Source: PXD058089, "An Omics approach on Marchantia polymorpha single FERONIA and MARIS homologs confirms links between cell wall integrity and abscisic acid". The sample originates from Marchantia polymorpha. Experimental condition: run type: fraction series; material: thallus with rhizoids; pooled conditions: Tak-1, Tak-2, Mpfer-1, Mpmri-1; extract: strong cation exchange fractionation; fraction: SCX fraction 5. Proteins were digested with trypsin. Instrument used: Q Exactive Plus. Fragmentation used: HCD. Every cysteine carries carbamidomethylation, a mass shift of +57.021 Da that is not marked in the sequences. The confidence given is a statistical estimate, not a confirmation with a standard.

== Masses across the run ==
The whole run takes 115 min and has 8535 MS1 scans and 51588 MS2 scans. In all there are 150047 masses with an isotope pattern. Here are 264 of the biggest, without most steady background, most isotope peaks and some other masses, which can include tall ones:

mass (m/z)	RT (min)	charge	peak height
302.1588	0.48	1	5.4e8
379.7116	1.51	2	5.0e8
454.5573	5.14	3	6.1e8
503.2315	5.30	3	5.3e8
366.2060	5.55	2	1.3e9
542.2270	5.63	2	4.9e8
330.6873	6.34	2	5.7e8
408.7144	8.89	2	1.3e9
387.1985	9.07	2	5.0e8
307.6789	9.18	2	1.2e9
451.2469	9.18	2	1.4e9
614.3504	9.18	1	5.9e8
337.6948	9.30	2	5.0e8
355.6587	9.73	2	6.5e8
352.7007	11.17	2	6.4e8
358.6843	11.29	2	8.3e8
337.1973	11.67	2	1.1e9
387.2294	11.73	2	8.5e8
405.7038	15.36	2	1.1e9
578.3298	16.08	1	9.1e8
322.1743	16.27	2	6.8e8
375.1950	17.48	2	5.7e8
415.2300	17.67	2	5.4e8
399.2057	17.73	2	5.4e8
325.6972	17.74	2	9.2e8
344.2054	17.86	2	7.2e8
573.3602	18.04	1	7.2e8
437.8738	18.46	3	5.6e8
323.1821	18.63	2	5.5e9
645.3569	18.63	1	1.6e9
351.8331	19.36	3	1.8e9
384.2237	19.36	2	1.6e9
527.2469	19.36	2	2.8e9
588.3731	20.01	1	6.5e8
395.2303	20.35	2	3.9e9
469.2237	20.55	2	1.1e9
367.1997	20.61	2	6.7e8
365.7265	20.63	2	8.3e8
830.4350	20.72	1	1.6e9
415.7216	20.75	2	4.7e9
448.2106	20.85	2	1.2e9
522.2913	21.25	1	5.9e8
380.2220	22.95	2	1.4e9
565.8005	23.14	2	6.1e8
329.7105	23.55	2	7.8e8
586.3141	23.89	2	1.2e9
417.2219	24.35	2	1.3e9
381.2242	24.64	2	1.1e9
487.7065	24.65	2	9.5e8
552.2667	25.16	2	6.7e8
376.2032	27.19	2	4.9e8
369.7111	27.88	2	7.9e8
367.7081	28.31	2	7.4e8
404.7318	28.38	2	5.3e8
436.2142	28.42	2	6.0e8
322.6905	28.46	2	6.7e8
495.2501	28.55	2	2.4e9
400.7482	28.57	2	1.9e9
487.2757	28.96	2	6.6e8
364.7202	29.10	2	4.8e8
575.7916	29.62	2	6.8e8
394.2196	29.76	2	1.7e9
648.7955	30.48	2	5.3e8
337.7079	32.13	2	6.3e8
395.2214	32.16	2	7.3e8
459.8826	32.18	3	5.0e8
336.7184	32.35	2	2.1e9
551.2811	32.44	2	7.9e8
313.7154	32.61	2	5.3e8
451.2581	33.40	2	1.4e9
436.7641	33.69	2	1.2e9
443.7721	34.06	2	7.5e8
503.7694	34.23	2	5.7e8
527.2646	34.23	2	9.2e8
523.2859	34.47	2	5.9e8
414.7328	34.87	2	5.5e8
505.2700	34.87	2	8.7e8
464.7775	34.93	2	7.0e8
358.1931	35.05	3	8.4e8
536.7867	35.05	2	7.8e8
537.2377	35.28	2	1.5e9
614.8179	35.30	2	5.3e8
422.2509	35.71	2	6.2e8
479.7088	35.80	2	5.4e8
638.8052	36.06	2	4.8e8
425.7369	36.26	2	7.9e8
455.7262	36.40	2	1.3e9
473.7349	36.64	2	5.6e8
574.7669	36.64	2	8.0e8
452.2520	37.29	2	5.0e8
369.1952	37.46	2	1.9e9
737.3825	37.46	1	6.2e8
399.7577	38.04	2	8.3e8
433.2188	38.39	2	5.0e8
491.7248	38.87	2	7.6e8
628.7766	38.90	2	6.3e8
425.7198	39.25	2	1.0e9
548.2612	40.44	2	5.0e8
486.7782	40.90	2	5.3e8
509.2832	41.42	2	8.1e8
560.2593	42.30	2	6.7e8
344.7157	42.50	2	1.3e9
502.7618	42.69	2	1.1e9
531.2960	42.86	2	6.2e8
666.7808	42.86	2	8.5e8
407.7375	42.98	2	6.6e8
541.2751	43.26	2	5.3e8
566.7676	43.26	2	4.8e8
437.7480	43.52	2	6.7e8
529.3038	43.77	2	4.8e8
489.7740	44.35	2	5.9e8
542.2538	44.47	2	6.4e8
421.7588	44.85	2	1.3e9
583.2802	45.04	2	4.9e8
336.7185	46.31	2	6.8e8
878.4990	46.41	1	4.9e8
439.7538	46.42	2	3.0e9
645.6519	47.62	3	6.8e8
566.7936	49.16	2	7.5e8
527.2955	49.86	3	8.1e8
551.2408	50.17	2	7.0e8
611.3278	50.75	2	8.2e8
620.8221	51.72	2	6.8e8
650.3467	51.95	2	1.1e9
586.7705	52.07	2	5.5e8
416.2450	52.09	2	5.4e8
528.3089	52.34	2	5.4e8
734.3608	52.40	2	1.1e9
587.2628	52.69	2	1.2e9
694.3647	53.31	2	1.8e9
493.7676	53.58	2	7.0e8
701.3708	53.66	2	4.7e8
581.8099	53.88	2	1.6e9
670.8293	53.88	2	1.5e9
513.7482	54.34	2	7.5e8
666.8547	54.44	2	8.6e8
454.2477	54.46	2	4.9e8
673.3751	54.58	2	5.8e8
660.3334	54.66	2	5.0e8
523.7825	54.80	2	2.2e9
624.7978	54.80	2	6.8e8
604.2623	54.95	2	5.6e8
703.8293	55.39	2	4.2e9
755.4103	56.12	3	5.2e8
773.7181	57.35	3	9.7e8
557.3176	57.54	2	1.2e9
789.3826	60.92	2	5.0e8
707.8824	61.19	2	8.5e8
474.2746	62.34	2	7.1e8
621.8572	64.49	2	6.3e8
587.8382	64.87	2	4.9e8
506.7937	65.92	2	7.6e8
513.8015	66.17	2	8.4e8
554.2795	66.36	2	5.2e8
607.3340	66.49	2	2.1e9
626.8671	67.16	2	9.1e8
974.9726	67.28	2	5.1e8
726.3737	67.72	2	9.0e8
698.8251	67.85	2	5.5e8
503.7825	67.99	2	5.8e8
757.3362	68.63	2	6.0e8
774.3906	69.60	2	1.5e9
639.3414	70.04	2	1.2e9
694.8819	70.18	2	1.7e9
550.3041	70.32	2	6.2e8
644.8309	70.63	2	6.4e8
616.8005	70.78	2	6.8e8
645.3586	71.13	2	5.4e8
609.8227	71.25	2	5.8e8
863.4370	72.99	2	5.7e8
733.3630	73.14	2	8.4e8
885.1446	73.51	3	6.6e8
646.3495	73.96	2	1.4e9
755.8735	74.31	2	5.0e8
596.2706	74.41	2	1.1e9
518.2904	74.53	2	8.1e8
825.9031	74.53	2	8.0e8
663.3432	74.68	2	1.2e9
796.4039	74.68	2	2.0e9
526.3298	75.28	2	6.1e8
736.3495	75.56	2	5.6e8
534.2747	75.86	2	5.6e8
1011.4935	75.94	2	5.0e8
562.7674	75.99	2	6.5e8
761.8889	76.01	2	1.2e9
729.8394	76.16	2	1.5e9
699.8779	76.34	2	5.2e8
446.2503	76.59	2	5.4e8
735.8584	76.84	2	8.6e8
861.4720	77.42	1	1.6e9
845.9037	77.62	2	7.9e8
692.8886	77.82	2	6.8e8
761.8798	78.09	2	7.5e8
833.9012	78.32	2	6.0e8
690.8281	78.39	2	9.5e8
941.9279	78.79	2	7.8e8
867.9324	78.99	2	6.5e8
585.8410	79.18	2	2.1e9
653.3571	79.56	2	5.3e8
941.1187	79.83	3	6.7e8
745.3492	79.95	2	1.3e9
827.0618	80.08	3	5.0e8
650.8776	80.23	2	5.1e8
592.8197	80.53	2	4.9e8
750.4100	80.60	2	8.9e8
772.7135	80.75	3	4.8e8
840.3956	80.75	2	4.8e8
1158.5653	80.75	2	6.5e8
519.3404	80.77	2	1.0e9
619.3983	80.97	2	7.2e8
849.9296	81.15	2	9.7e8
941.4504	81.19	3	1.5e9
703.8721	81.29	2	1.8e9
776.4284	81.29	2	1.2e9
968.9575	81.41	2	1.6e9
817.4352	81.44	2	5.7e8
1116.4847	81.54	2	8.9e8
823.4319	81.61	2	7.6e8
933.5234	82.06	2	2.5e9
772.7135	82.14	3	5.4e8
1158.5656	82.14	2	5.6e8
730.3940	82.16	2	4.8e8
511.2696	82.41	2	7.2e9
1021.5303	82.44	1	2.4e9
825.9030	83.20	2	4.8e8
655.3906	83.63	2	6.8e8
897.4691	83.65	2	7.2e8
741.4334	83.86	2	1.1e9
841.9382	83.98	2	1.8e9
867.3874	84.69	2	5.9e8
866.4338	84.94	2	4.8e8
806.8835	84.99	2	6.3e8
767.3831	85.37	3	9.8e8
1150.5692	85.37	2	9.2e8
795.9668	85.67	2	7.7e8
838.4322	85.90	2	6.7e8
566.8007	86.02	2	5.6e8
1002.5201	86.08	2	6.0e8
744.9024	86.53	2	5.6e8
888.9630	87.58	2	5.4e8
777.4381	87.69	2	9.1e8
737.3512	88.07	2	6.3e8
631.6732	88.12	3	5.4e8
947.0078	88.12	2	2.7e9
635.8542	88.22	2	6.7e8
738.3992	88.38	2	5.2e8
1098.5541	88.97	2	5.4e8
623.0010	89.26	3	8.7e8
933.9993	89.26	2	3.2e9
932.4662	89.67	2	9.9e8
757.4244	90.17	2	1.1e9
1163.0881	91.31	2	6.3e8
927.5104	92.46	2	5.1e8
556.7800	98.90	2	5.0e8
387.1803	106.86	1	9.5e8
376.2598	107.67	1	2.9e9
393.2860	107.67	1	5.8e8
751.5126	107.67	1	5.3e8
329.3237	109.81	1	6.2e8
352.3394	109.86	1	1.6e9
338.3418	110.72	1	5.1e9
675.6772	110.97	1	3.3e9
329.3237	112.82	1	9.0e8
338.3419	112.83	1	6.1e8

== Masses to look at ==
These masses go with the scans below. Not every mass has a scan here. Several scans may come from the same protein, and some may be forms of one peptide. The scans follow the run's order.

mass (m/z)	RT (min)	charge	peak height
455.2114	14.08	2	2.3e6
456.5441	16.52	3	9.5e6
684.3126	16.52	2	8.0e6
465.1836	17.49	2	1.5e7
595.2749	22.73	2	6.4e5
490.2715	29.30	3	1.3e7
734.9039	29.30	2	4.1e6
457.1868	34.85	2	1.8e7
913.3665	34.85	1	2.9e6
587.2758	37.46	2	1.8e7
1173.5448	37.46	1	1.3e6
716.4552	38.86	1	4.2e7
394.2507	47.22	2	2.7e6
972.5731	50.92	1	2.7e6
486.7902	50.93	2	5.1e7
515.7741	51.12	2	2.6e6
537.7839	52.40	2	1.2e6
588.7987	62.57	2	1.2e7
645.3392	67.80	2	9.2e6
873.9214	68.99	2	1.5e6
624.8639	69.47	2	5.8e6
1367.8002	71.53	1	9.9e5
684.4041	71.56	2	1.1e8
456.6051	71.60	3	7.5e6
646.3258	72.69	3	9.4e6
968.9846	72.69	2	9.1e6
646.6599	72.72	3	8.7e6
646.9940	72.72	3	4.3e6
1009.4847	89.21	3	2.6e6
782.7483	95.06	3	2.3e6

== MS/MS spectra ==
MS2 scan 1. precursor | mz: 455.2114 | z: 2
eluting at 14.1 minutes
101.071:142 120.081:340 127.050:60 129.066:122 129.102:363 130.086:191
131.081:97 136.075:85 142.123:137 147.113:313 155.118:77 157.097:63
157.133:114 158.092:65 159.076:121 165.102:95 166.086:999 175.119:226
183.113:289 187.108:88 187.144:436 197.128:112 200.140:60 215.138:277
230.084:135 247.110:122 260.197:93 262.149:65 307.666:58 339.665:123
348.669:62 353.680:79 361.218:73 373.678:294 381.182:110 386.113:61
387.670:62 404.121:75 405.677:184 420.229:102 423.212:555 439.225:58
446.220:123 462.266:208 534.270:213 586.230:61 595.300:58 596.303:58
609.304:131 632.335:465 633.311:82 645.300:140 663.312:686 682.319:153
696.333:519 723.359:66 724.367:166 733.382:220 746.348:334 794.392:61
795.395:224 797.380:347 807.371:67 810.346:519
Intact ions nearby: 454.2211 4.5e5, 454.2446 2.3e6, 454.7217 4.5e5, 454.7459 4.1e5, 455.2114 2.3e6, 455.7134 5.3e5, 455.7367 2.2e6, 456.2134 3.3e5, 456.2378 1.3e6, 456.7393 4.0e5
Peak labels: 147.11 y1 +K, 260.20 y2 +L, 420.23 y3 +C, 534.27 y4 +N, 663.31 y5 +E, 810.35 y6 +M[Oxidation], 405.68 y6^2+, 247.11 b2 +VM[Oxidation], 129.10 y1-18, 130.09 y1-17, 645.30 y5-18, 746.35 y6-64, 373.68 y6-64^2+, 183.11 b2-64, 586.23 b5-64, 423.21 p-64^2+, 386.11 ENC-18 internal, 404.12 ENC internal
Sequence: VM[Oxidation]ENCLK
Estimated confidence: high
Likely co-fragmented peptide: ITSM[Oxidation]TVSR (2+), giving 175.12 y1, 215.14 b2, 262.15 y2, 361.22 y3, 462.27 y4, 609.30 y5, 696.33 y6, 797.38 y7

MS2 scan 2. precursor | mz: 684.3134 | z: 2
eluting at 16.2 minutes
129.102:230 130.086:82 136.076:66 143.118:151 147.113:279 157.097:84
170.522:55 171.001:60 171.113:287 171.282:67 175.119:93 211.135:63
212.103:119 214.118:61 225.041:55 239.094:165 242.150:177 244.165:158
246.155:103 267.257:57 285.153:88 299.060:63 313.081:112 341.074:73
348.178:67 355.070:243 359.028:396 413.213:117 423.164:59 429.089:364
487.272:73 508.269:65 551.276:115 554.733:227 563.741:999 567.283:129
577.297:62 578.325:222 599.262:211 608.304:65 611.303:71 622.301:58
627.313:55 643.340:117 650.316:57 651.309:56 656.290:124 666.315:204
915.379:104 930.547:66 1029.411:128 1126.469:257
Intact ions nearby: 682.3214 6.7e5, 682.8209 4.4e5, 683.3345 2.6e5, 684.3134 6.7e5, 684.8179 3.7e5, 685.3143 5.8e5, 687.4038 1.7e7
Peak labels: 147.11 y1 +K, 413.21 y3 +HE, 915.38 y9, 1126.47 y11 +PN, 563.74 y11^2+, 599.26 y12^2+ +A, 171.11 b2 +GL, 242.15 b3 +A, 129.10 y1-18, 130.09 y1-17, 554.73 y11-18^2+, 143.12 a2, 212.10 PN internal
Sequence: GLAPNSGN[Deamidated]GADHEK
Estimated confidence: fairly high

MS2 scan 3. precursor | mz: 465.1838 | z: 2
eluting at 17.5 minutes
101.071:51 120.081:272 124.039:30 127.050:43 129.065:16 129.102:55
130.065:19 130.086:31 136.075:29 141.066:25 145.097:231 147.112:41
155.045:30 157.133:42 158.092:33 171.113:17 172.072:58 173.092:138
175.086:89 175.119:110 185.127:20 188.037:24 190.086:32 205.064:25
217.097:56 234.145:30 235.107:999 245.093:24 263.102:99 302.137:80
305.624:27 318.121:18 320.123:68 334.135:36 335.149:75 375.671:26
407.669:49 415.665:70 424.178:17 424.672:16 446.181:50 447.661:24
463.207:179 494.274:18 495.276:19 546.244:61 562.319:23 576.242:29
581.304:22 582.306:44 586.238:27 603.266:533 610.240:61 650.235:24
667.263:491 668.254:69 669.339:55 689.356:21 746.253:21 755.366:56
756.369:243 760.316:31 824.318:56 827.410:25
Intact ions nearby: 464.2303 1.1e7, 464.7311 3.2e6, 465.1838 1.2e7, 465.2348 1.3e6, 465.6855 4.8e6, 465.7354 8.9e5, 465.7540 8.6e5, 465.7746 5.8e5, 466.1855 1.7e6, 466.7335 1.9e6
Peak labels: 175.12 y1 +R, 335.15 y2 +C, 463.21 y3 +Q, 610.24 y4 +M[Oxidation], 305.62 y4^2+, 667.26 y5 +G, 334.14 y5^2+, 407.67 y6^2+ +F, 263.10 b2 +DF, 320.12 b3 +G, 158.09 y1-17, 318.12 y2-17, 446.18 y3-17, 546.24 y4-64, 603.27 y5-64, 650.24 y5-17, 302.14 y5-64^2+, 375.67 y6-64^2+, 245.09 b2-18, 235.11 a2, 205.06 GM[Oxidation] internal, 101.07 Q immonium, 120.08 F immonium
Sequence: DFGM[Oxidation]QCR
Estimated confidence: high

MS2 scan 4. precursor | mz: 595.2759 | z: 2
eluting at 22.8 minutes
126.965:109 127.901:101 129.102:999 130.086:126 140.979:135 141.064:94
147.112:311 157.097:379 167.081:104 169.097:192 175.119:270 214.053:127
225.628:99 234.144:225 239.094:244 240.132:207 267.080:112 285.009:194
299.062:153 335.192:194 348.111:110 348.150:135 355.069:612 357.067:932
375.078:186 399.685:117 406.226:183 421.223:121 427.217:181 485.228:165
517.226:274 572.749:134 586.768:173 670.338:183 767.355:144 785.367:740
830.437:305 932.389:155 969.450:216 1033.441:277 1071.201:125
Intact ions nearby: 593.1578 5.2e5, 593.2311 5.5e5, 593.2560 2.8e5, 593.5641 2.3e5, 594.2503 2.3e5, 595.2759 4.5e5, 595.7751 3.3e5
Peak labels: 147.11 y1 +K, 234.14 y2 +S, 335.19 y3 +T, 406.23 y4 +A, 670.34 y6 +TY, 785.37 y7 +D, 932.39 y8 +M[Oxidation], 1033.44 y9 +T, 517.23 y9^2+, 157.10 b2 +GV, 130.09 y1-17, 767.36 y7-18, 969.45 y9-64, 485.23 y9-64^2+, 240.13 b3-18, 129.10 a2
Sequence: GVTM[Oxidation]DTYATSK
Estimated confidence: high

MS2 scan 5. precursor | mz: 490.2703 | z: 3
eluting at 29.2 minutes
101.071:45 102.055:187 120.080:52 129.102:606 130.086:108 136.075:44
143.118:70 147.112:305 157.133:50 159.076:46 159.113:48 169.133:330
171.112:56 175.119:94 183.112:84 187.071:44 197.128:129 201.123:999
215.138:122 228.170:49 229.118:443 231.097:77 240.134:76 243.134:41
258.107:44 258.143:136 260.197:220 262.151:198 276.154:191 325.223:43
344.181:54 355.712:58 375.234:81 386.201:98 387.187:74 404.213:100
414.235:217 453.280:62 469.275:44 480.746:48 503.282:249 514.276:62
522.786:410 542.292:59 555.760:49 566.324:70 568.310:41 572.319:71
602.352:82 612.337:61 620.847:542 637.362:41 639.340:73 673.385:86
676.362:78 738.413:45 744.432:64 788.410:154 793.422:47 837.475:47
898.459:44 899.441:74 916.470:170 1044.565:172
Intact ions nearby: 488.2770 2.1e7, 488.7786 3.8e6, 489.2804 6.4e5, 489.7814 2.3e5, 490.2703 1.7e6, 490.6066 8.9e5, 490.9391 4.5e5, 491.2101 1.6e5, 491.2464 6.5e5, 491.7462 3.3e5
Peak labels: 147.11 y1 +K, 276.15 y2 +E, 404.21 y3 +Q, 503.28 y4 +V, 602.35 y5 +V, 673.39 y6 +A, 788.41 y7 +D, 916.47 y8 +Q, 1044.57 y9 +K, 522.79 y9^2+, 572.32 y10^2+ +V, 620.85 y11^2+ +P, 414.24 y11^3+, 229.12 b2 +VE, 129.10 y1-18, 130.09 y1-17, 258.14 y2-18, 386.20 y3-18, 387.19 y3-17, 898.46 y8-18, 899.44 y8-17, 514.28 y9-17^2+, 612.34 y11-17^2+, 676.36 y12-18^2+, 201.12 a2, 143.12 AV-28 internal, 159.08 DA-28 internal, 169.13 PV-28 internal, 171.11 AV internal, 187.07 DA internal, 197.13 PV internal, 228.17 VK internal, 258.11 QE internal, 325.22 PVK internal, 453.28 PVKQ internal, 568.31 PVKQD internal, 639.34 PVKQDA internal, 101.07 Q immonium, 102.06 E immonium
Sequence: VEPVKQDAVVQEK
Estimated confidence: high

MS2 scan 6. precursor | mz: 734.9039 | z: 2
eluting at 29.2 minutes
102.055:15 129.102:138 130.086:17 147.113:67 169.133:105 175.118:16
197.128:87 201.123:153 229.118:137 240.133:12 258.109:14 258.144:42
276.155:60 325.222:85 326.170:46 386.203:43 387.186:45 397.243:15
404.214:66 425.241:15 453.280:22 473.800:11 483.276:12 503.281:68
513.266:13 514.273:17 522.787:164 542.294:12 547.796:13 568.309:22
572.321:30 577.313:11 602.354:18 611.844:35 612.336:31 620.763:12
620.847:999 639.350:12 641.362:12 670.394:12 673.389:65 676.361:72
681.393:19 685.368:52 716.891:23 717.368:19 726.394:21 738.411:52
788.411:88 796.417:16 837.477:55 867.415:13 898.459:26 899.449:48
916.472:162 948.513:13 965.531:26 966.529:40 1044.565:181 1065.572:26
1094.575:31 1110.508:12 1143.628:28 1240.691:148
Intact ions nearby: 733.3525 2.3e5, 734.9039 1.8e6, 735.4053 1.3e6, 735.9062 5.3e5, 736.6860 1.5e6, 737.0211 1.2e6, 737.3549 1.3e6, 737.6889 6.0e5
The same neutral mass as scan 5, at another charge and at about the same time. The peaks in common include scan 5's y5, y6, y7, y8, y9, y9^2+, y10^2+ and y11^2+.
Peak labels: 147.11 y1 +K, 276.16 y2 +E, 404.21 y3 +Q, 503.28 y4 +V, 602.35 y5 +V, 673.39 y6 +A, 788.41 y7 +D, 916.47 y8 +Q, 1044.57 y9 +K, 522.79 y9^2+, 1143.63 y10 +V, 572.32 y10^2+, 1240.69 y11 +P, 620.85 y11^2+, 685.37 y12^2+ +E, 229.12 b2 +VE, 326.17 b3 +P, 425.24 b4 +V, 681.39 b6 +KQ, 796.42 b7 +D, 966.53 b9 +AV, 129.10 y1-18, 130.09 y1-17, 258.14 y2-18, 386.20 y3-18, 387.19 y3-17, 898.46 y8-18, 899.45 y8-17, 514.27 y9-17^2+, 611.84 y11-18^2+, 612.34 y11-17^2+, 676.36 y12-18^2+, 948.51 b9-18, 201.12 a2, 397.24 a4, 726.39 p-17^2+, 169.13 PV-28 internal, 197.13 PV internal, 258.11 QE internal, 325.22 PVK internal, 453.28 PVKQ internal, 568.31 PVKQD internal, 102.06 E immonium
Sequence: VEPVKQDAVVQEK
Estimated confidence: high

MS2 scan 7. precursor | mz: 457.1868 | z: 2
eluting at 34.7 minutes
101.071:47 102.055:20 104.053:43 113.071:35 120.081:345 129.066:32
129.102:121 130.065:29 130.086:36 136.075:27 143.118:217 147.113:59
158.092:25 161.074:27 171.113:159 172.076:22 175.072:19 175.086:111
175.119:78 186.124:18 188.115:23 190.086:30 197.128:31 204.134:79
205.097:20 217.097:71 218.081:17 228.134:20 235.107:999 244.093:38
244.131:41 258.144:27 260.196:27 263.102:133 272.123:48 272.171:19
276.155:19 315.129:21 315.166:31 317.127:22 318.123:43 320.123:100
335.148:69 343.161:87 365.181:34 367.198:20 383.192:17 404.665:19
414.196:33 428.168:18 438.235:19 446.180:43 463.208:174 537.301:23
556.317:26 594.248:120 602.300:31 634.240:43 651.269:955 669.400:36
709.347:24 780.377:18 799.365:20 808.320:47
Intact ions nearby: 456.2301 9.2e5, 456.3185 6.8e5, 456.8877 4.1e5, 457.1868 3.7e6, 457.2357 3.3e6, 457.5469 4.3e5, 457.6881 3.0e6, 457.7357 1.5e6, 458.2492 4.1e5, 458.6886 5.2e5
Relative to scan 3, this peptide measures about 15.99 Da lighter. The peaks in common include scan 3's b2, b3, y1, y2 and y3. Shifted by that mass: that scan's y4 to 594.25, y5 to 651.27.
Peak labels: 175.12 y1 +R, 335.15 y2 +C, 463.21 y3 +Q, 594.25 y4 +M, 651.27 y5 +G, 263.10 b2 +DF, 320.12 b3 +G, 158.09 y1-17, 318.12 y2-17, 446.18 y3-17, 634.24 y5-17, 235.11 a2, 205.10 FG internal, 317.13 GMQ internal, 101.07 Q immonium, 104.05 M immonium, 120.08 F immonium
Sequence: DFGMQCR
Estimated confidence: high

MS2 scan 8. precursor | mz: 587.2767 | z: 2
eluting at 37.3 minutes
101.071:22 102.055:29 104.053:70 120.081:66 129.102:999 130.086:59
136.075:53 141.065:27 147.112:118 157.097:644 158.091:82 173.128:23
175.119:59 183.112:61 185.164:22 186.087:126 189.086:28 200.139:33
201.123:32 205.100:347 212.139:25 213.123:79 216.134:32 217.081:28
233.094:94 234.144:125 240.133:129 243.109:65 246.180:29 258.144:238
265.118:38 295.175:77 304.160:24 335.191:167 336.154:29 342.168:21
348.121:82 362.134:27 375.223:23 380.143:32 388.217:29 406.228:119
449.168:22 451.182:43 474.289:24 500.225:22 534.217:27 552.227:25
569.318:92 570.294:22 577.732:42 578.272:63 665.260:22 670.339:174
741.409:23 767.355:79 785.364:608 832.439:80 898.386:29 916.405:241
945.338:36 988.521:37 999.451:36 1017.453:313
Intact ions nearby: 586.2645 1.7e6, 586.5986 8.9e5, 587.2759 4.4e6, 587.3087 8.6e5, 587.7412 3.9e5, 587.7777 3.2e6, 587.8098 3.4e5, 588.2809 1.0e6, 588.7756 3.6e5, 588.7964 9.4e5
Relative to scan 4, this peptide measures about 16.00 Da lighter. Recurring here: that scan's b2, y1, y2, y3, y4, y6 and y7. Shifted by that mass: that scan's y8 to 916.41, y9 to 1017.45.
Peak labels: 147.11 y1 +K, 234.14 y2 +S, 335.19 y3 +T, 406.23 y4 +A, 670.34 y6 +TY, 785.36 y7 +D, 916.41 y8 +M, 1017.45 y9 +T, 157.10 b2 +GV, 258.14 b3 +T, 130.09 y1-17, 216.13 y2-18, 388.22 y4-18, 767.36 y7-18, 898.39 y8-18, 500.23 y9-18^2+, 240.13 b3-18, 129.10 a2, 578.27 p-18^2+, 173.13 VT-28 internal, 183.11 VT-18 internal, 189.09 TS internal, 201.12 VT internal, 205.10 TM-28 internal, 217.08 DT internal, 233.09 TM internal, 265.12 TY internal, 336.15 TYA internal, 348.12 TMD internal, 362.13 DTY-18 internal, 380.14 DTY internal, 449.17 TMDT internal, 451.18 DTYA internal, 104.05 M immonium, 136.08 Y immonium
Sequence: GVTMDTYATSK
Estimated confidence: high

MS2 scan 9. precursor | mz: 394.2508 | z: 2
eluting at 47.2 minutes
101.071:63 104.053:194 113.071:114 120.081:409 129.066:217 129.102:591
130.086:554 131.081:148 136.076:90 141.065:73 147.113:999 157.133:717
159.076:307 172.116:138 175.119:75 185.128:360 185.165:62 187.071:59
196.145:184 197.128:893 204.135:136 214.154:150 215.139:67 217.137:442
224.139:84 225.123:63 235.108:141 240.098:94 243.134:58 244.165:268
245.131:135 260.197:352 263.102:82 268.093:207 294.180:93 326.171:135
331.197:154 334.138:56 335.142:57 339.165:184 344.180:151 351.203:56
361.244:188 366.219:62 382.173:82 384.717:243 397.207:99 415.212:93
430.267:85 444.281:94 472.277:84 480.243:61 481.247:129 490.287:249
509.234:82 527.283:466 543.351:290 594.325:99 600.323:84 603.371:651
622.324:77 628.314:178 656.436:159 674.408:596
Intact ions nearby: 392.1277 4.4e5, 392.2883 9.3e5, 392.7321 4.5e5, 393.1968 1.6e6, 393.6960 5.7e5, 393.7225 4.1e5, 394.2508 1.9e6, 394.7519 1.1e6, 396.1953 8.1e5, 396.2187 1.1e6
Peak labels: 147.11 y1 +K, 260.20 y2 +I, 490.29 y4 +TE, 603.37 y5 +I, 185.13 b2 +AL, 129.10 y1-18, 130.09 y1-17, 472.28 y4-18, 157.13 a2, 326.17 ITE-18 internal, 344.18 ITE internal
Sequence: ALITEIK
Estimated confidence: low
Next best: LAELTLK, very low
More than one peptide fits the precursor and some of the fragments.

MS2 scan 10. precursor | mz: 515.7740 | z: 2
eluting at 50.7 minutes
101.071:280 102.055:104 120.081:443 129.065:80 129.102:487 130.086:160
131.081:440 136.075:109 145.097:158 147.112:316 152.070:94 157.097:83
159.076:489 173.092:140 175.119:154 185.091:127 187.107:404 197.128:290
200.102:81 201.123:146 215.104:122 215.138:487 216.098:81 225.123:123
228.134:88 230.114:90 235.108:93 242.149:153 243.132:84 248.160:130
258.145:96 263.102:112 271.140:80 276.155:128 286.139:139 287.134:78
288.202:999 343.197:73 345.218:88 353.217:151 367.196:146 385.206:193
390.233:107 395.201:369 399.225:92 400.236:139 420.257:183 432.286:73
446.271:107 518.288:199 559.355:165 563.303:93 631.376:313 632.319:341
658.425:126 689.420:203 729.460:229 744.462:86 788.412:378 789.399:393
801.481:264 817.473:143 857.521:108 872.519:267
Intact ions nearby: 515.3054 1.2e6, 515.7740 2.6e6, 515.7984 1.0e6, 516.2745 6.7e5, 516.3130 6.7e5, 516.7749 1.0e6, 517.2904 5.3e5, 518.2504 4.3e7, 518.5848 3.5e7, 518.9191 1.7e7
Peak labels: 147.11 y1 +K, 276.16 y2 +E, 518.29 y4 +LE, 632.32 y5 +N, 788.41 y7 +GV, 243.13 b2 +EL, 399.23 b4 +GV, 129.10 y1-18, 130.09 y1-17, 258.15 y2-18, 225.12 b2-18, 102.06 a1, 215.14 a2
Sequence: ELGVNLEEK
Estimated confidence: fairly high
Likely co-fragmented peptide: SAAGLIQAATK (2+), giving 159.08 b2, 230.11 b3, 248.16 y2, 287.13 b4, 390.23 y4, 631.38 y6, 744.46 y7, 801.48 y8, 872.52 y9

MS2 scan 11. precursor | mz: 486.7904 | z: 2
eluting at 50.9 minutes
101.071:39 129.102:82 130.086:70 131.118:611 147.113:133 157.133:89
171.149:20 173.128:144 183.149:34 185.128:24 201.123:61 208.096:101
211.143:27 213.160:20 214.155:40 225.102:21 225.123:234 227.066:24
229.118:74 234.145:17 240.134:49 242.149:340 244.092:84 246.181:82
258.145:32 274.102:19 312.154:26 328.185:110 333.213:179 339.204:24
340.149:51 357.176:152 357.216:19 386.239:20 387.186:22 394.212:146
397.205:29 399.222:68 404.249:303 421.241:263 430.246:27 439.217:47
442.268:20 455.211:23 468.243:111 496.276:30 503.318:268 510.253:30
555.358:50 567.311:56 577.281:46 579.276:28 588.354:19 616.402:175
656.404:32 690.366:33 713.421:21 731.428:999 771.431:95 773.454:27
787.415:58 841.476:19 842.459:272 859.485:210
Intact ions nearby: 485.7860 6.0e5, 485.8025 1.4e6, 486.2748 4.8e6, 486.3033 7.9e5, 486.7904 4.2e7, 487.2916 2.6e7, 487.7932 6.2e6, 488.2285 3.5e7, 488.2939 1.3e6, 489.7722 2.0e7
Peak labels: 147.11 y1 +K, 246.18 y2 +V, 333.21 y3 +S, 404.25 y4 +A, 503.32 y5 +V, 616.40 y6 +I, 731.43 y7 +D, 859.49 y8 +Q, 430.25 y8^2+, 242.15 b2 +LQ, 357.18 b3 +D, 129.10 y1-18, 130.09 y1-17, 386.24 y4-18, 713.42 y7-18, 357.22 y7-18^2+, 841.48 y8-18, 842.46 y8-17, 421.24 y8-18^2+, 225.12 b2-17, 340.15 b3-17, 214.16 a2, 201.12 DI-28 internal, 213.16 IV internal, 229.12 DI internal, 240.13 VAS-18 internal, 244.09 QD internal, 258.15 VAS internal, 328.19 DIV internal, 399.22 DIVA internal, 101.07 Q immonium
Sequence: LQDIVASVK
Estimated confidence: high

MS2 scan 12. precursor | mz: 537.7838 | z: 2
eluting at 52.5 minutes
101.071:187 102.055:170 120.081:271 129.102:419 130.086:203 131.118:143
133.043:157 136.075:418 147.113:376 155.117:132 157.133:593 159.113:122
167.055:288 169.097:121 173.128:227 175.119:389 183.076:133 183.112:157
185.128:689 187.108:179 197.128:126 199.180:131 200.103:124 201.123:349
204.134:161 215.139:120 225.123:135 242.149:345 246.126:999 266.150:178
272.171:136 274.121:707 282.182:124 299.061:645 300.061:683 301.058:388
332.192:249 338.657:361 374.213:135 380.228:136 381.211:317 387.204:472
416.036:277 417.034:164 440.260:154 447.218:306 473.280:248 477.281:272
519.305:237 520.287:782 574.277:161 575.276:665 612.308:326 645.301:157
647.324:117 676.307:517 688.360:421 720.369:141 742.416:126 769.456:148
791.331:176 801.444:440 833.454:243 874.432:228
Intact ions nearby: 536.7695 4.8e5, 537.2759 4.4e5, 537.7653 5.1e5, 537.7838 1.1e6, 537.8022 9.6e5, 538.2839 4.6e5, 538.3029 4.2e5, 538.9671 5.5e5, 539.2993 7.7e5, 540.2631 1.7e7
Peak labels: 147.11 y1 +K, 204.13 y2 +G, 332.19 y4 +GA, 447.22 y5 +N[Deamidated], 575.28 y7 +GA, 688.36 y8 +I, 801.44 y9 +L, 274.12 b2 +CL, 387.20 b3 +L, 129.10 y1-18, 130.09 y1-17, 187.11 y2-17, 133.04 a1, 246.13 a2, 242.15 IGA internal
Sequence: CLLIGAN[Deamidated]GAGK
Estimated confidence: high

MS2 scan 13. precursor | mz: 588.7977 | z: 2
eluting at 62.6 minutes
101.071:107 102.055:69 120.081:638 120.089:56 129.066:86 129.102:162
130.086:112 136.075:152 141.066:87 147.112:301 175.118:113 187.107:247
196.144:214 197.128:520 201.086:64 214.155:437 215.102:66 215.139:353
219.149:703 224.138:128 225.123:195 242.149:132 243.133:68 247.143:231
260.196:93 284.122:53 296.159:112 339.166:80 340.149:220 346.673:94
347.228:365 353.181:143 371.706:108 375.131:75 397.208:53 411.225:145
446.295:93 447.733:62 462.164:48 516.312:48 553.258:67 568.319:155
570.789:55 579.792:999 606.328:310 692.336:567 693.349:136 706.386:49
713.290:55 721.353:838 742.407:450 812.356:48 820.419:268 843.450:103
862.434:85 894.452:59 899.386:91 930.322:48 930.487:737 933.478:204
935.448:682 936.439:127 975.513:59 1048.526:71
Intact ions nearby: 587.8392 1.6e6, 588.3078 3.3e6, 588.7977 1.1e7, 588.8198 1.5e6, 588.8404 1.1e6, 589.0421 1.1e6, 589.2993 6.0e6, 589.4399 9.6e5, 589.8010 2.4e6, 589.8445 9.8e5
Peak labels: 147.11 y1 +K, 260.20 y2 +L, 347.23 y3 +S, 446.30 y4 +V, 606.33 y5 +C, 721.35 y6 +D, 820.42 y7 +V, 935.45 y8 +D, 1048.53 y9 +L, 242.15 b2 +QL, 129.10 y1-18, 130.09 y1-17, 224.14 b2-18, 225.12 b2-17, 339.17 b3-18, 340.15 b3-17, 553.26 b5-18, 713.29 b6-18, 812.36 b7-18, 899.39 b8-18, 101.07 a1, 214.16 a2, 579.79 p-18^2+, 187.11 VS internal, 215.10 DV internal, 375.13 VDC internal, 462.16 DCVS internal
Sequence: QLDVDCVSLK
Estimated confidence: high

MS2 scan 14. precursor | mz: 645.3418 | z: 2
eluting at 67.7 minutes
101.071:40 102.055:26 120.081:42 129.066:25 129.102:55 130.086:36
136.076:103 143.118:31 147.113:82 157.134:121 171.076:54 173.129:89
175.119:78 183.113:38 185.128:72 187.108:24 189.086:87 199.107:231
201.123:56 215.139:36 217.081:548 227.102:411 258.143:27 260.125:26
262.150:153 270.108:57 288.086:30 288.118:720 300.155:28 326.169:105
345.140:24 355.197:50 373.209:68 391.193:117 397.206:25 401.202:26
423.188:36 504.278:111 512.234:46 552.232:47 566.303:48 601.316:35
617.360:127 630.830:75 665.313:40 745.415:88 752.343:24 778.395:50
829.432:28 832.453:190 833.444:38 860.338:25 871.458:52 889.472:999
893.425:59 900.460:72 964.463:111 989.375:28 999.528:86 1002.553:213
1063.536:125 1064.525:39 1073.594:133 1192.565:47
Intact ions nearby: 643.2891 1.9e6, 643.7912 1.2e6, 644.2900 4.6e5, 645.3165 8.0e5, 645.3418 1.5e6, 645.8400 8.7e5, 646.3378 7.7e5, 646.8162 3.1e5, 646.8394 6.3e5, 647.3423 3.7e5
Peak labels: 175.12 y1 +R, 262.15 y2 +S, 391.19 y3 +E, 504.28 y4 +L, 617.36 y5 +L, 745.42 y6 +Q, 373.21 y6^2+, 832.45 y7 +S, 889.47 y8 +G, 1002.55 y9 +L, 1073.59 y10 +A, 217.08 b2 +TD, 288.12 b3 +A, 401.20 b4 +L, 871.46 y8-18, 270.11 b3-18, 189.09 a2, 260.13 a3, 157.13 AL-28 internal, 185.13 AL internal, 258.14 LGS internal, 300.16 DAL internal, 101.07 Q immonium, 102.06 E immonium
Sequence: TDALGSQLLESR
Estimated confidence: high

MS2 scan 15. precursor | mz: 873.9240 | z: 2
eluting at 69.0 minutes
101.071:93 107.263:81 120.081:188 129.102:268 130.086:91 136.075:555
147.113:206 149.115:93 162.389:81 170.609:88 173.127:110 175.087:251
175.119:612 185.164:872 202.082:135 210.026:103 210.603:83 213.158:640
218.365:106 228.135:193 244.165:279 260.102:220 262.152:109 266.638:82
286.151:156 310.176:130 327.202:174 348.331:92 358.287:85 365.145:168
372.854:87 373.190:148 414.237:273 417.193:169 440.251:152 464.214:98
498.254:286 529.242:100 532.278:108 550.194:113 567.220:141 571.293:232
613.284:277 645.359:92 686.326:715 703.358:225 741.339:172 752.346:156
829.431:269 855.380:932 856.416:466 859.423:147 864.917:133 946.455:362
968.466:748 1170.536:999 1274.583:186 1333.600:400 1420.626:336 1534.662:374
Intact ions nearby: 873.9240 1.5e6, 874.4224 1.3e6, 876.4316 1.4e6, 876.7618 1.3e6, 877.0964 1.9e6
Peak labels: 147.11 y1 +K, 310.18 y2 +Y, 498.25 y4 +ST, 613.28 y5 +D, 741.34 y6 +Q, 855.38 y7 +N, 968.47 y8 +I, 1170.54 y9 +W[Oxidation], 1333.60 y10 +Y, 1420.63 y11 +S, 1534.66 y12 +N, 213.16 b2 +VL, 327.20 b3 +N, 414.24 b4 +S, 129.10 y1-18, 130.09 y1-17, 185.16 a2, 864.92 p-18^2+, 202.08 NS internal, 228.14 LN internal, 365.15 NSY internal, 567.22 NSYW[Oxidation] internal, 101.07 Q immonium, 136.08 Y immonium
Sequence: VLNSYW[Oxidation]INQDSTYK
Estimated confidence: fairly high

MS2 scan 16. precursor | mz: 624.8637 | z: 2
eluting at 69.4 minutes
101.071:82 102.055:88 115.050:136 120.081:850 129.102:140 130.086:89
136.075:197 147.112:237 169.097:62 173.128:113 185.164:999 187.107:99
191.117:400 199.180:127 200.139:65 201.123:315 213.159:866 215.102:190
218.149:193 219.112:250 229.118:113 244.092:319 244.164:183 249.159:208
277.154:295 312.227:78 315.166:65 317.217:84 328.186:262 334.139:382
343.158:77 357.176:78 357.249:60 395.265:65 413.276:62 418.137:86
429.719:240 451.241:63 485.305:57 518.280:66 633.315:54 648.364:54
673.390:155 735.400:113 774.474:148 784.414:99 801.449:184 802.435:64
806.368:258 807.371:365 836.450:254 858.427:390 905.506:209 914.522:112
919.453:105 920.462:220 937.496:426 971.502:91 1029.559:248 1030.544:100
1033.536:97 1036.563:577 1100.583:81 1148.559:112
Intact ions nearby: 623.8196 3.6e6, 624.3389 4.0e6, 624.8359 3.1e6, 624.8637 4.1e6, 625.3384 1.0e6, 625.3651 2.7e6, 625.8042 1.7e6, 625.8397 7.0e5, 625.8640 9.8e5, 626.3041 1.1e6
Peak labels: 147.11 y1 +K, 244.16 y2 +P, 357.25 y3 +L, 485.31 y4 +Q, 648.36 y5 +Y, 735.40 y6 +S, 836.45 y7 +T, 937.50 y8 +T, 1036.56 y9 +V, 213.16 b2 +LV, 312.23 b3 +V, 413.28 b4 +T, 129.10 y1-18, 130.09 y1-17, 920.46 y8-17, 395.27 b4-18, 185.16 a2, 101.07 Q immonium, 136.08 Y immonium
Sequence: LVVTTSYQLPK
Estimated confidence: high
Likely co-fragmented peptide: VDLICQELEK (2+), giving 215.10 b2, 328.19 b3, 518.28 y4, 806.37 y6, 919.45 y7

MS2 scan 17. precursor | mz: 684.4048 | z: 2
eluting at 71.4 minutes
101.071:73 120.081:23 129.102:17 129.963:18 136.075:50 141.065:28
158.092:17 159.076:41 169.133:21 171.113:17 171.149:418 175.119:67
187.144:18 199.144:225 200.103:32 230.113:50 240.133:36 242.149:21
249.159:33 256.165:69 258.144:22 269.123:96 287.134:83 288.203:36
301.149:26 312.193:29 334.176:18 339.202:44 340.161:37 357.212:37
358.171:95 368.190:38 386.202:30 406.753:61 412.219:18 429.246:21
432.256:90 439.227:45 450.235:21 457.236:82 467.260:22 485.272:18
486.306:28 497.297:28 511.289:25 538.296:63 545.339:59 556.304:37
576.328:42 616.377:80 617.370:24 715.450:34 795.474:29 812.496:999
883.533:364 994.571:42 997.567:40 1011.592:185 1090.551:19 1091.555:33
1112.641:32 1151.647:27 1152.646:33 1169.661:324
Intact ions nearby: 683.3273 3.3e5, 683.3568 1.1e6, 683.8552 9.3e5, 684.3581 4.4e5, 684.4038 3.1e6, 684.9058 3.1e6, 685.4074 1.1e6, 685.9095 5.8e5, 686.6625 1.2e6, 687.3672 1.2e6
Peak labels: 175.12 y1 +R, 288.20 y2 +L, 432.26 y4 +GS, 545.34 y5 +L, 616.38 y6 +A, 715.45 y7 +V, 812.50 y8 +P, 406.75 y8^2+, 883.53 y9 +A, 1011.59 y10 +Q, 1112.64 y11 +T, 1169.66 y12 +G, 199.14 b2 +VV, 256.17 b3 +G, 357.21 b4 +T, 485.27 b5 +Q, 556.30 b6 +A, 158.09 y1-17, 795.47 y8-17, 994.57 y10-17, 497.30 y10-18^2+, 1151.65 y12-18, 576.33 y12-18^2+, 339.20 b4-18, 467.26 b5-18, 538.30 b6-18, 171.15 a2, 141.07 GT-18 internal, 159.08 GT internal, 171.11 VA internal, 200.10 QA internal, 230.11 TQ internal, 240.13 VGT-18 internal, 242.15 ALG internal, 258.14 VGT internal, 269.12 GTQ-18 internal, 287.13 GTQ internal, 301.15 TQA internal, 358.17 GTQA internal, 386.20 VGTQ internal, 101.07 Q immonium, 1152.65 y12-18 isotope
Sequence: VVGTQAPVALGSLR
Estimated confidence: high

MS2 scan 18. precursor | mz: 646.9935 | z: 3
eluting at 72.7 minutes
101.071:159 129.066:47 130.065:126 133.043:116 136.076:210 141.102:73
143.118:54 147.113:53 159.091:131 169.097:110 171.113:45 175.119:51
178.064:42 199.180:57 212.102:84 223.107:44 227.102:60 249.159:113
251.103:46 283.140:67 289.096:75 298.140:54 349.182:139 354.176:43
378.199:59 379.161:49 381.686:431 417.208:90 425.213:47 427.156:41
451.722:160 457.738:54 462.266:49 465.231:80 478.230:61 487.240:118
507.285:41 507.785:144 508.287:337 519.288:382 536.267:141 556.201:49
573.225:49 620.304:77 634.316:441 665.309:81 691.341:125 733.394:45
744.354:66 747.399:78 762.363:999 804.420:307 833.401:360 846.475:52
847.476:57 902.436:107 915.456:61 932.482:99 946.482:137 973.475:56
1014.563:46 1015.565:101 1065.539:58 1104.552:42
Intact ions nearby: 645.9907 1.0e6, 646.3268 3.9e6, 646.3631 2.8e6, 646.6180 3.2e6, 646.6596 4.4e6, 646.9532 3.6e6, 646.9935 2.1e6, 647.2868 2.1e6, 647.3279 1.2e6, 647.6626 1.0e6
Peak labels: 147.11 y1 +K, 378.20 y4 +SSG, 465.23 y5 +S, 536.27 y6 +A, 665.31 y7 +E, 381.69 y8^2+ +P, 417.21 y9^2+ +A, 946.48 y10 +L, 251.10 b2 +YS, 379.16 b3 +Q, 478.23 b4 +V, 620.30 b6 +AA, 691.34 b7 +A, 902.44 b10-18, 973.48 b11-18, 223.11 a2, 141.10 AP-28 internal, 143.12 VA-28 internal, 169.10 AP internal, 171.11 VA internal, 227.10 PE internal, 298.14 APE internal, 101.07 Q immonium, 136.08 Y immonium
Sequence: YSQVAAAAASALAPEASSSGK with an M+2 precursor
Estimated confidence: high

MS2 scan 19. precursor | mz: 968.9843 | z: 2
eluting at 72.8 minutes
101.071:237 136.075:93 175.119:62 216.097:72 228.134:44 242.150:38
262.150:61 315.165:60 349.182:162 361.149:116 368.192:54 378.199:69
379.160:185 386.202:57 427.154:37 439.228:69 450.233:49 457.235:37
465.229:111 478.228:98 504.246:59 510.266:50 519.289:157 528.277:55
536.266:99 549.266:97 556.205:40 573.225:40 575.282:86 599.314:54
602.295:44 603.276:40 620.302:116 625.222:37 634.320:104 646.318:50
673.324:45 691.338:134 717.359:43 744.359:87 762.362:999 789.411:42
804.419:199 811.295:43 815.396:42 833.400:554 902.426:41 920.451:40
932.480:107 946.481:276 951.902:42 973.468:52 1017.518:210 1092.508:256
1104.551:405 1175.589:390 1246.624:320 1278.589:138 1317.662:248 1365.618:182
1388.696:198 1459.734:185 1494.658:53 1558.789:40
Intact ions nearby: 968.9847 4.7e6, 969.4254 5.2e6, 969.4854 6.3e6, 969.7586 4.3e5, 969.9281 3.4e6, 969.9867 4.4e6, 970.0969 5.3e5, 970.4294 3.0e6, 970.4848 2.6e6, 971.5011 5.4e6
Peak labels: 378.20 y4, 465.23 y5 +S, 536.27 y6 +A, 762.36 y8 +PE, 946.48 y10 +LA, 1017.52 y11 +A, 1246.62 y14 +AAS, 1317.66 y15 +A, 1388.70 y16 +A, 1459.73 y17 +A, 1558.79 y18 +V, 379.16 b3 +YSQ, 478.23 b4 +V, 549.27 b5 +A, 620.30 b6 +A, 691.34 b7 +A, 920.45 b10 +AAS, 361.15 b3-18, 602.30 b6-18, 603.28 b6-17, 673.32 b7-18, 744.36 b8-18, 815.40 b9-18, 902.43 b10-18, 973.47 b11-18, 450.23 a4, 216.10 SQ internal, 228.13 QV internal, 242.15 VAA internal, 315.17 SQV internal, 386.20 SQVA internal, 101.07 Q immonium, 136.08 Y immonium
Sequence: YSQVAAAAASALAPEASSSGK
Estimated confidence: high

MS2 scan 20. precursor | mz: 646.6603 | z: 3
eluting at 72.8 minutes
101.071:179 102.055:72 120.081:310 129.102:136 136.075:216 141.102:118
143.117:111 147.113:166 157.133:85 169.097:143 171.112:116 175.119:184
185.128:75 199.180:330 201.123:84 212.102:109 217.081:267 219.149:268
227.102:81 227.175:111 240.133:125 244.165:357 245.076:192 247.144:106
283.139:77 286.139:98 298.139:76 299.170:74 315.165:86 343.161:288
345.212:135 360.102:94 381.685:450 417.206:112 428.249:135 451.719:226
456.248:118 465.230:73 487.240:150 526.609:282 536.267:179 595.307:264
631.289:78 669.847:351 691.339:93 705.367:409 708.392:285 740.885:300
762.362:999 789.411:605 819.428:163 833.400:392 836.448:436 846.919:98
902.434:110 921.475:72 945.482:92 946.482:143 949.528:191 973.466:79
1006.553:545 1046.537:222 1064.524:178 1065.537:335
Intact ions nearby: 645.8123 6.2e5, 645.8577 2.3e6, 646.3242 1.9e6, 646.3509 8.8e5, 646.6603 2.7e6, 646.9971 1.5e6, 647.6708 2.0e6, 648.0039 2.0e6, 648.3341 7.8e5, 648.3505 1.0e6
Peak labels: 147.11 y1 +K, 465.23 y5, 536.27 y6 +A, 762.36 y8 +PE, 381.69 y8^2+, 417.21 y9^2+ +A, 946.48 y10 +L, 691.34 b7, 129.10 y1-18, 902.43 b10-18, 973.47 b11-18, 298.14 APE internal, 299.17 QVA internal, 315.17 SQV internal, 101.07 Q immonium, 102.06 E immonium, 136.08 Y immonium
Sequence: YSQVAAAAASALAPEASSSGK with an M+1 precursor
Estimated confidence: fairly high

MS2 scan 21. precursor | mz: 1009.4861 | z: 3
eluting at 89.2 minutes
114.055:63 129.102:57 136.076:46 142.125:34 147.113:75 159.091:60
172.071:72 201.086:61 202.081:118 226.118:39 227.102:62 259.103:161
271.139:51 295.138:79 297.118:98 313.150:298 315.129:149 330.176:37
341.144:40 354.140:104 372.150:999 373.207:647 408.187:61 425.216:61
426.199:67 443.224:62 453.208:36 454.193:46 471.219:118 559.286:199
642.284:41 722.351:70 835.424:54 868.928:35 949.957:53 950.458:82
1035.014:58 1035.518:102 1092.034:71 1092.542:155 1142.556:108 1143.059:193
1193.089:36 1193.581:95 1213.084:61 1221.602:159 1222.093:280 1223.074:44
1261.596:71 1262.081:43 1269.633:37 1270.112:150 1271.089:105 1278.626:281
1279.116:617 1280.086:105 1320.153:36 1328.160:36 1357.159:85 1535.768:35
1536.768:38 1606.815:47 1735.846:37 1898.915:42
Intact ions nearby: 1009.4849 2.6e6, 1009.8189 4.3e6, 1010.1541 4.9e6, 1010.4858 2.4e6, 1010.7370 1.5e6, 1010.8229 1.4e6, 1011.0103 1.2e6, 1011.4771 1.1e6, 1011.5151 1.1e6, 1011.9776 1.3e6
Peak labels: 147.11 y1 +K, 373.21 y3 +PE, 559.29 y4 +W, 722.35 y5 +Y, 835.42 y6 +L, 1535.77 y12, 1606.82 y13 +A, 1735.85 y14 +E, 1898.92 y15 +Y, 949.96 y15^2+, 1035.01 y17^2+ +GL, 1092.03 y18^2+ +N, 1142.56 y19^2+ +T, 1193.09 y20^2+ +T, 1221.60 y21^2+ +G, 1278.63 y22^2+ +N, 1328.16 y23^2+ +V, 114.06 b1 +[Acetyl]-A, 201.09 b2 +S, 315.13 b3 +N, 372.15 b4 +G, 471.22 b5 +V, 642.28 b7 +NG, 129.10 y1-18, 271.14 y4-18^2+, 1213.08 y21-17^2+, 1270.11 y22-17^2+, 297.12 b3-18, 354.14 b4-18, 453.21 b5-18, 454.19 b5-17, 443.22 a5, 172.07 NG internal, 202.08 SN internal, 227.10 PE internal, 259.10 SNG internal, 136.08 Y immonium, 159.09 W immonium, 950.46 y15^2+ isotope, 1035.52 y17^2+ isotope, 1092.54 y18^2+ isotope, 1143.06 y19^2+ isotope, 1193.58 y20^2+ isotope, 1222.09 y21^2+ isotope, 1536.77 y12 isotope
Sequence: [Acetyl]-ASNGVNGTTNGLYEATNLDKELYWPEK
Estimated confidence: high

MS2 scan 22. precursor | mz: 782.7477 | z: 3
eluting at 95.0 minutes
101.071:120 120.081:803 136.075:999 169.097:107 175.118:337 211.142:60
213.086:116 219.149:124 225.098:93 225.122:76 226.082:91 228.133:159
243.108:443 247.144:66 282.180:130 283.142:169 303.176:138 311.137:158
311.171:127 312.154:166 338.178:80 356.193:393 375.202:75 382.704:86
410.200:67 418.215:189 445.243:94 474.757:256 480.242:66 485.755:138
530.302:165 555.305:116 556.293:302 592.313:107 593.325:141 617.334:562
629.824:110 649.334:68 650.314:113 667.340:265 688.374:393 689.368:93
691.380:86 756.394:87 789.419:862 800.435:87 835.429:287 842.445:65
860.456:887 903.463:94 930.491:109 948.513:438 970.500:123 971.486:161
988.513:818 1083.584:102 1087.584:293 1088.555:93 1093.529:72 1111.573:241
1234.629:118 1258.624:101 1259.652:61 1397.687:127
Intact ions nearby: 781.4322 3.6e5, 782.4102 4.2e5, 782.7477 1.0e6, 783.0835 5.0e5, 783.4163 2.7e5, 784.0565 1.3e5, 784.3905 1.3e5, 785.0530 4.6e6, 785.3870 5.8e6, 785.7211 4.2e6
Peak labels: none
Sequence: unidentified

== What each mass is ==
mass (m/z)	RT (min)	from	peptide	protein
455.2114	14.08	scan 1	VM[Oxidation]ENCLK	NAD-dependent epimerase/dehydratase domain-containing protein (A0A176WQI7)
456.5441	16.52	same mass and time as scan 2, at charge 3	GLAPNSGN[Deamidated]GADHEK	CS domain-containing protein (A0A176VQ92)
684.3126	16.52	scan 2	GLAPNSGN[Deamidated]GADHEK	CS domain-containing protein (A0A176VQ92)
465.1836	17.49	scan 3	DFGM[Oxidation]QCR	NAD-dependent epimerase/dehydratase domain-containing protein (A0A176WQI7)
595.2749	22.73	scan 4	GVTM[Oxidation]DTYATSK	NAD-dependent epimerase/dehydratase domain-containing protein (A0A176WQI7)
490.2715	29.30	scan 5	VEPVKQDAVVQEK	CS domain-containing protein (A0A176VQ92)
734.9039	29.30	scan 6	VEPVKQDAVVQEK	CS domain-containing protein (A0A176VQ92)
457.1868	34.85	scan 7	DFGMQCR	NAD-dependent epimerase/dehydratase domain-containing protein (A0A176WQI7)
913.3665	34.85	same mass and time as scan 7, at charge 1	DFGMQCR	NAD-dependent epimerase/dehydratase domain-containing protein (A0A176WQI7)
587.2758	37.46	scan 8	GVTMDTYATSK	NAD-dependent epimerase/dehydratase domain-containing protein (A0A176WQI7)
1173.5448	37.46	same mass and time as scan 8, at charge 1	GVTMDTYATSK	NAD-dependent epimerase/dehydratase domain-containing protein (A0A176WQI7)
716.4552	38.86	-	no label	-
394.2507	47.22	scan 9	ALITEIK (uncertain)	-
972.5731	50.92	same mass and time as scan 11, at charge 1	LQDIVASVK	CS domain-containing protein (A0A176VQ92)
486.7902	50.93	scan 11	LQDIVASVK	CS domain-containing protein (A0A176VQ92)
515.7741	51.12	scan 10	ELGVNLEEK	Kinetochore protein Nuf2 N-terminal domain-containing protein (A0A176W6P7)
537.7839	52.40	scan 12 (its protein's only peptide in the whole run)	CLLIGAN[Deamidated]GAGK	ABC transporter domain-containing protein (A0A176VHF3) (rests on one peptide)
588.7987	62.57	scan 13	QLDVDCVSLK	NAD-dependent epimerase/dehydratase domain-containing protein (A0A176WQI7)
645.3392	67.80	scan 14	TDALGSQLLESR	CS domain-containing protein (A0A176VQ92)
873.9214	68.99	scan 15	VLNSYW[Oxidation]INQDSTYK	Ribosomal protein L15 (A0A176VJD1)
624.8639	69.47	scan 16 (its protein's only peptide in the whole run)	LVVTTSYQLPK	Conserved oligomeric Golgi complex subunit 8 (A0A176W1I7) (rests on one peptide)
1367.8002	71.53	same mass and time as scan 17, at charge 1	VVGTQAPVALGSLR	NAD-dependent epimerase/dehydratase domain-containing protein (A0A176WQI7)
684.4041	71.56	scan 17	VVGTQAPVALGSLR	NAD-dependent epimerase/dehydratase domain-containing protein (A0A176WQI7)
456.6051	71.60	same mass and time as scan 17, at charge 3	VVGTQAPVALGSLR	NAD-dependent epimerase/dehydratase domain-containing protein (A0A176WQI7)
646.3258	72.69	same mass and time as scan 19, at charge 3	YSQVAAAAASALAPEASSSGK	CS domain-containing protein (A0A176VQ92)
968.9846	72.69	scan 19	YSQVAAAAASALAPEASSSGK	CS domain-containing protein (A0A176VQ92)
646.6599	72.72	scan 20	YSQVAAAAASALAPEASSSGK with an M+1 precursor	CS domain-containing protein (A0A176VQ92)
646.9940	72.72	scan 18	YSQVAAAAASALAPEASSSGK with an M+2 precursor	CS domain-containing protein (A0A176VQ92)
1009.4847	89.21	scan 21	[Acetyl]-ASNGVNGTTNGLYEATNLDKELYWPEK	NAD-dependent epimerase/dehydratase domain-containing protein (A0A176WQI7)
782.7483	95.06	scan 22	no label	-

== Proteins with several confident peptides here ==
- Scans 1, 3, 4, 7, 8, 13, 17 and 21: 6 peptides of NAD-dependent epimerase/dehydratase domain-containing protein (AXG93_464s1100, A0A176WQI7). These scans cover residues 2-28, 83-89, 154-163, 193-199 and 349-373 of its 379 residues.
- Scans 2, 5, 6, 11, 14, 18, 19 and 20: 5 peptides of CS domain-containing protein (AXG93_4697s1080, A0A176VQ92). These scans cover residues 28-48, 79-99, 125-137 and 177-190 of its 348 residues.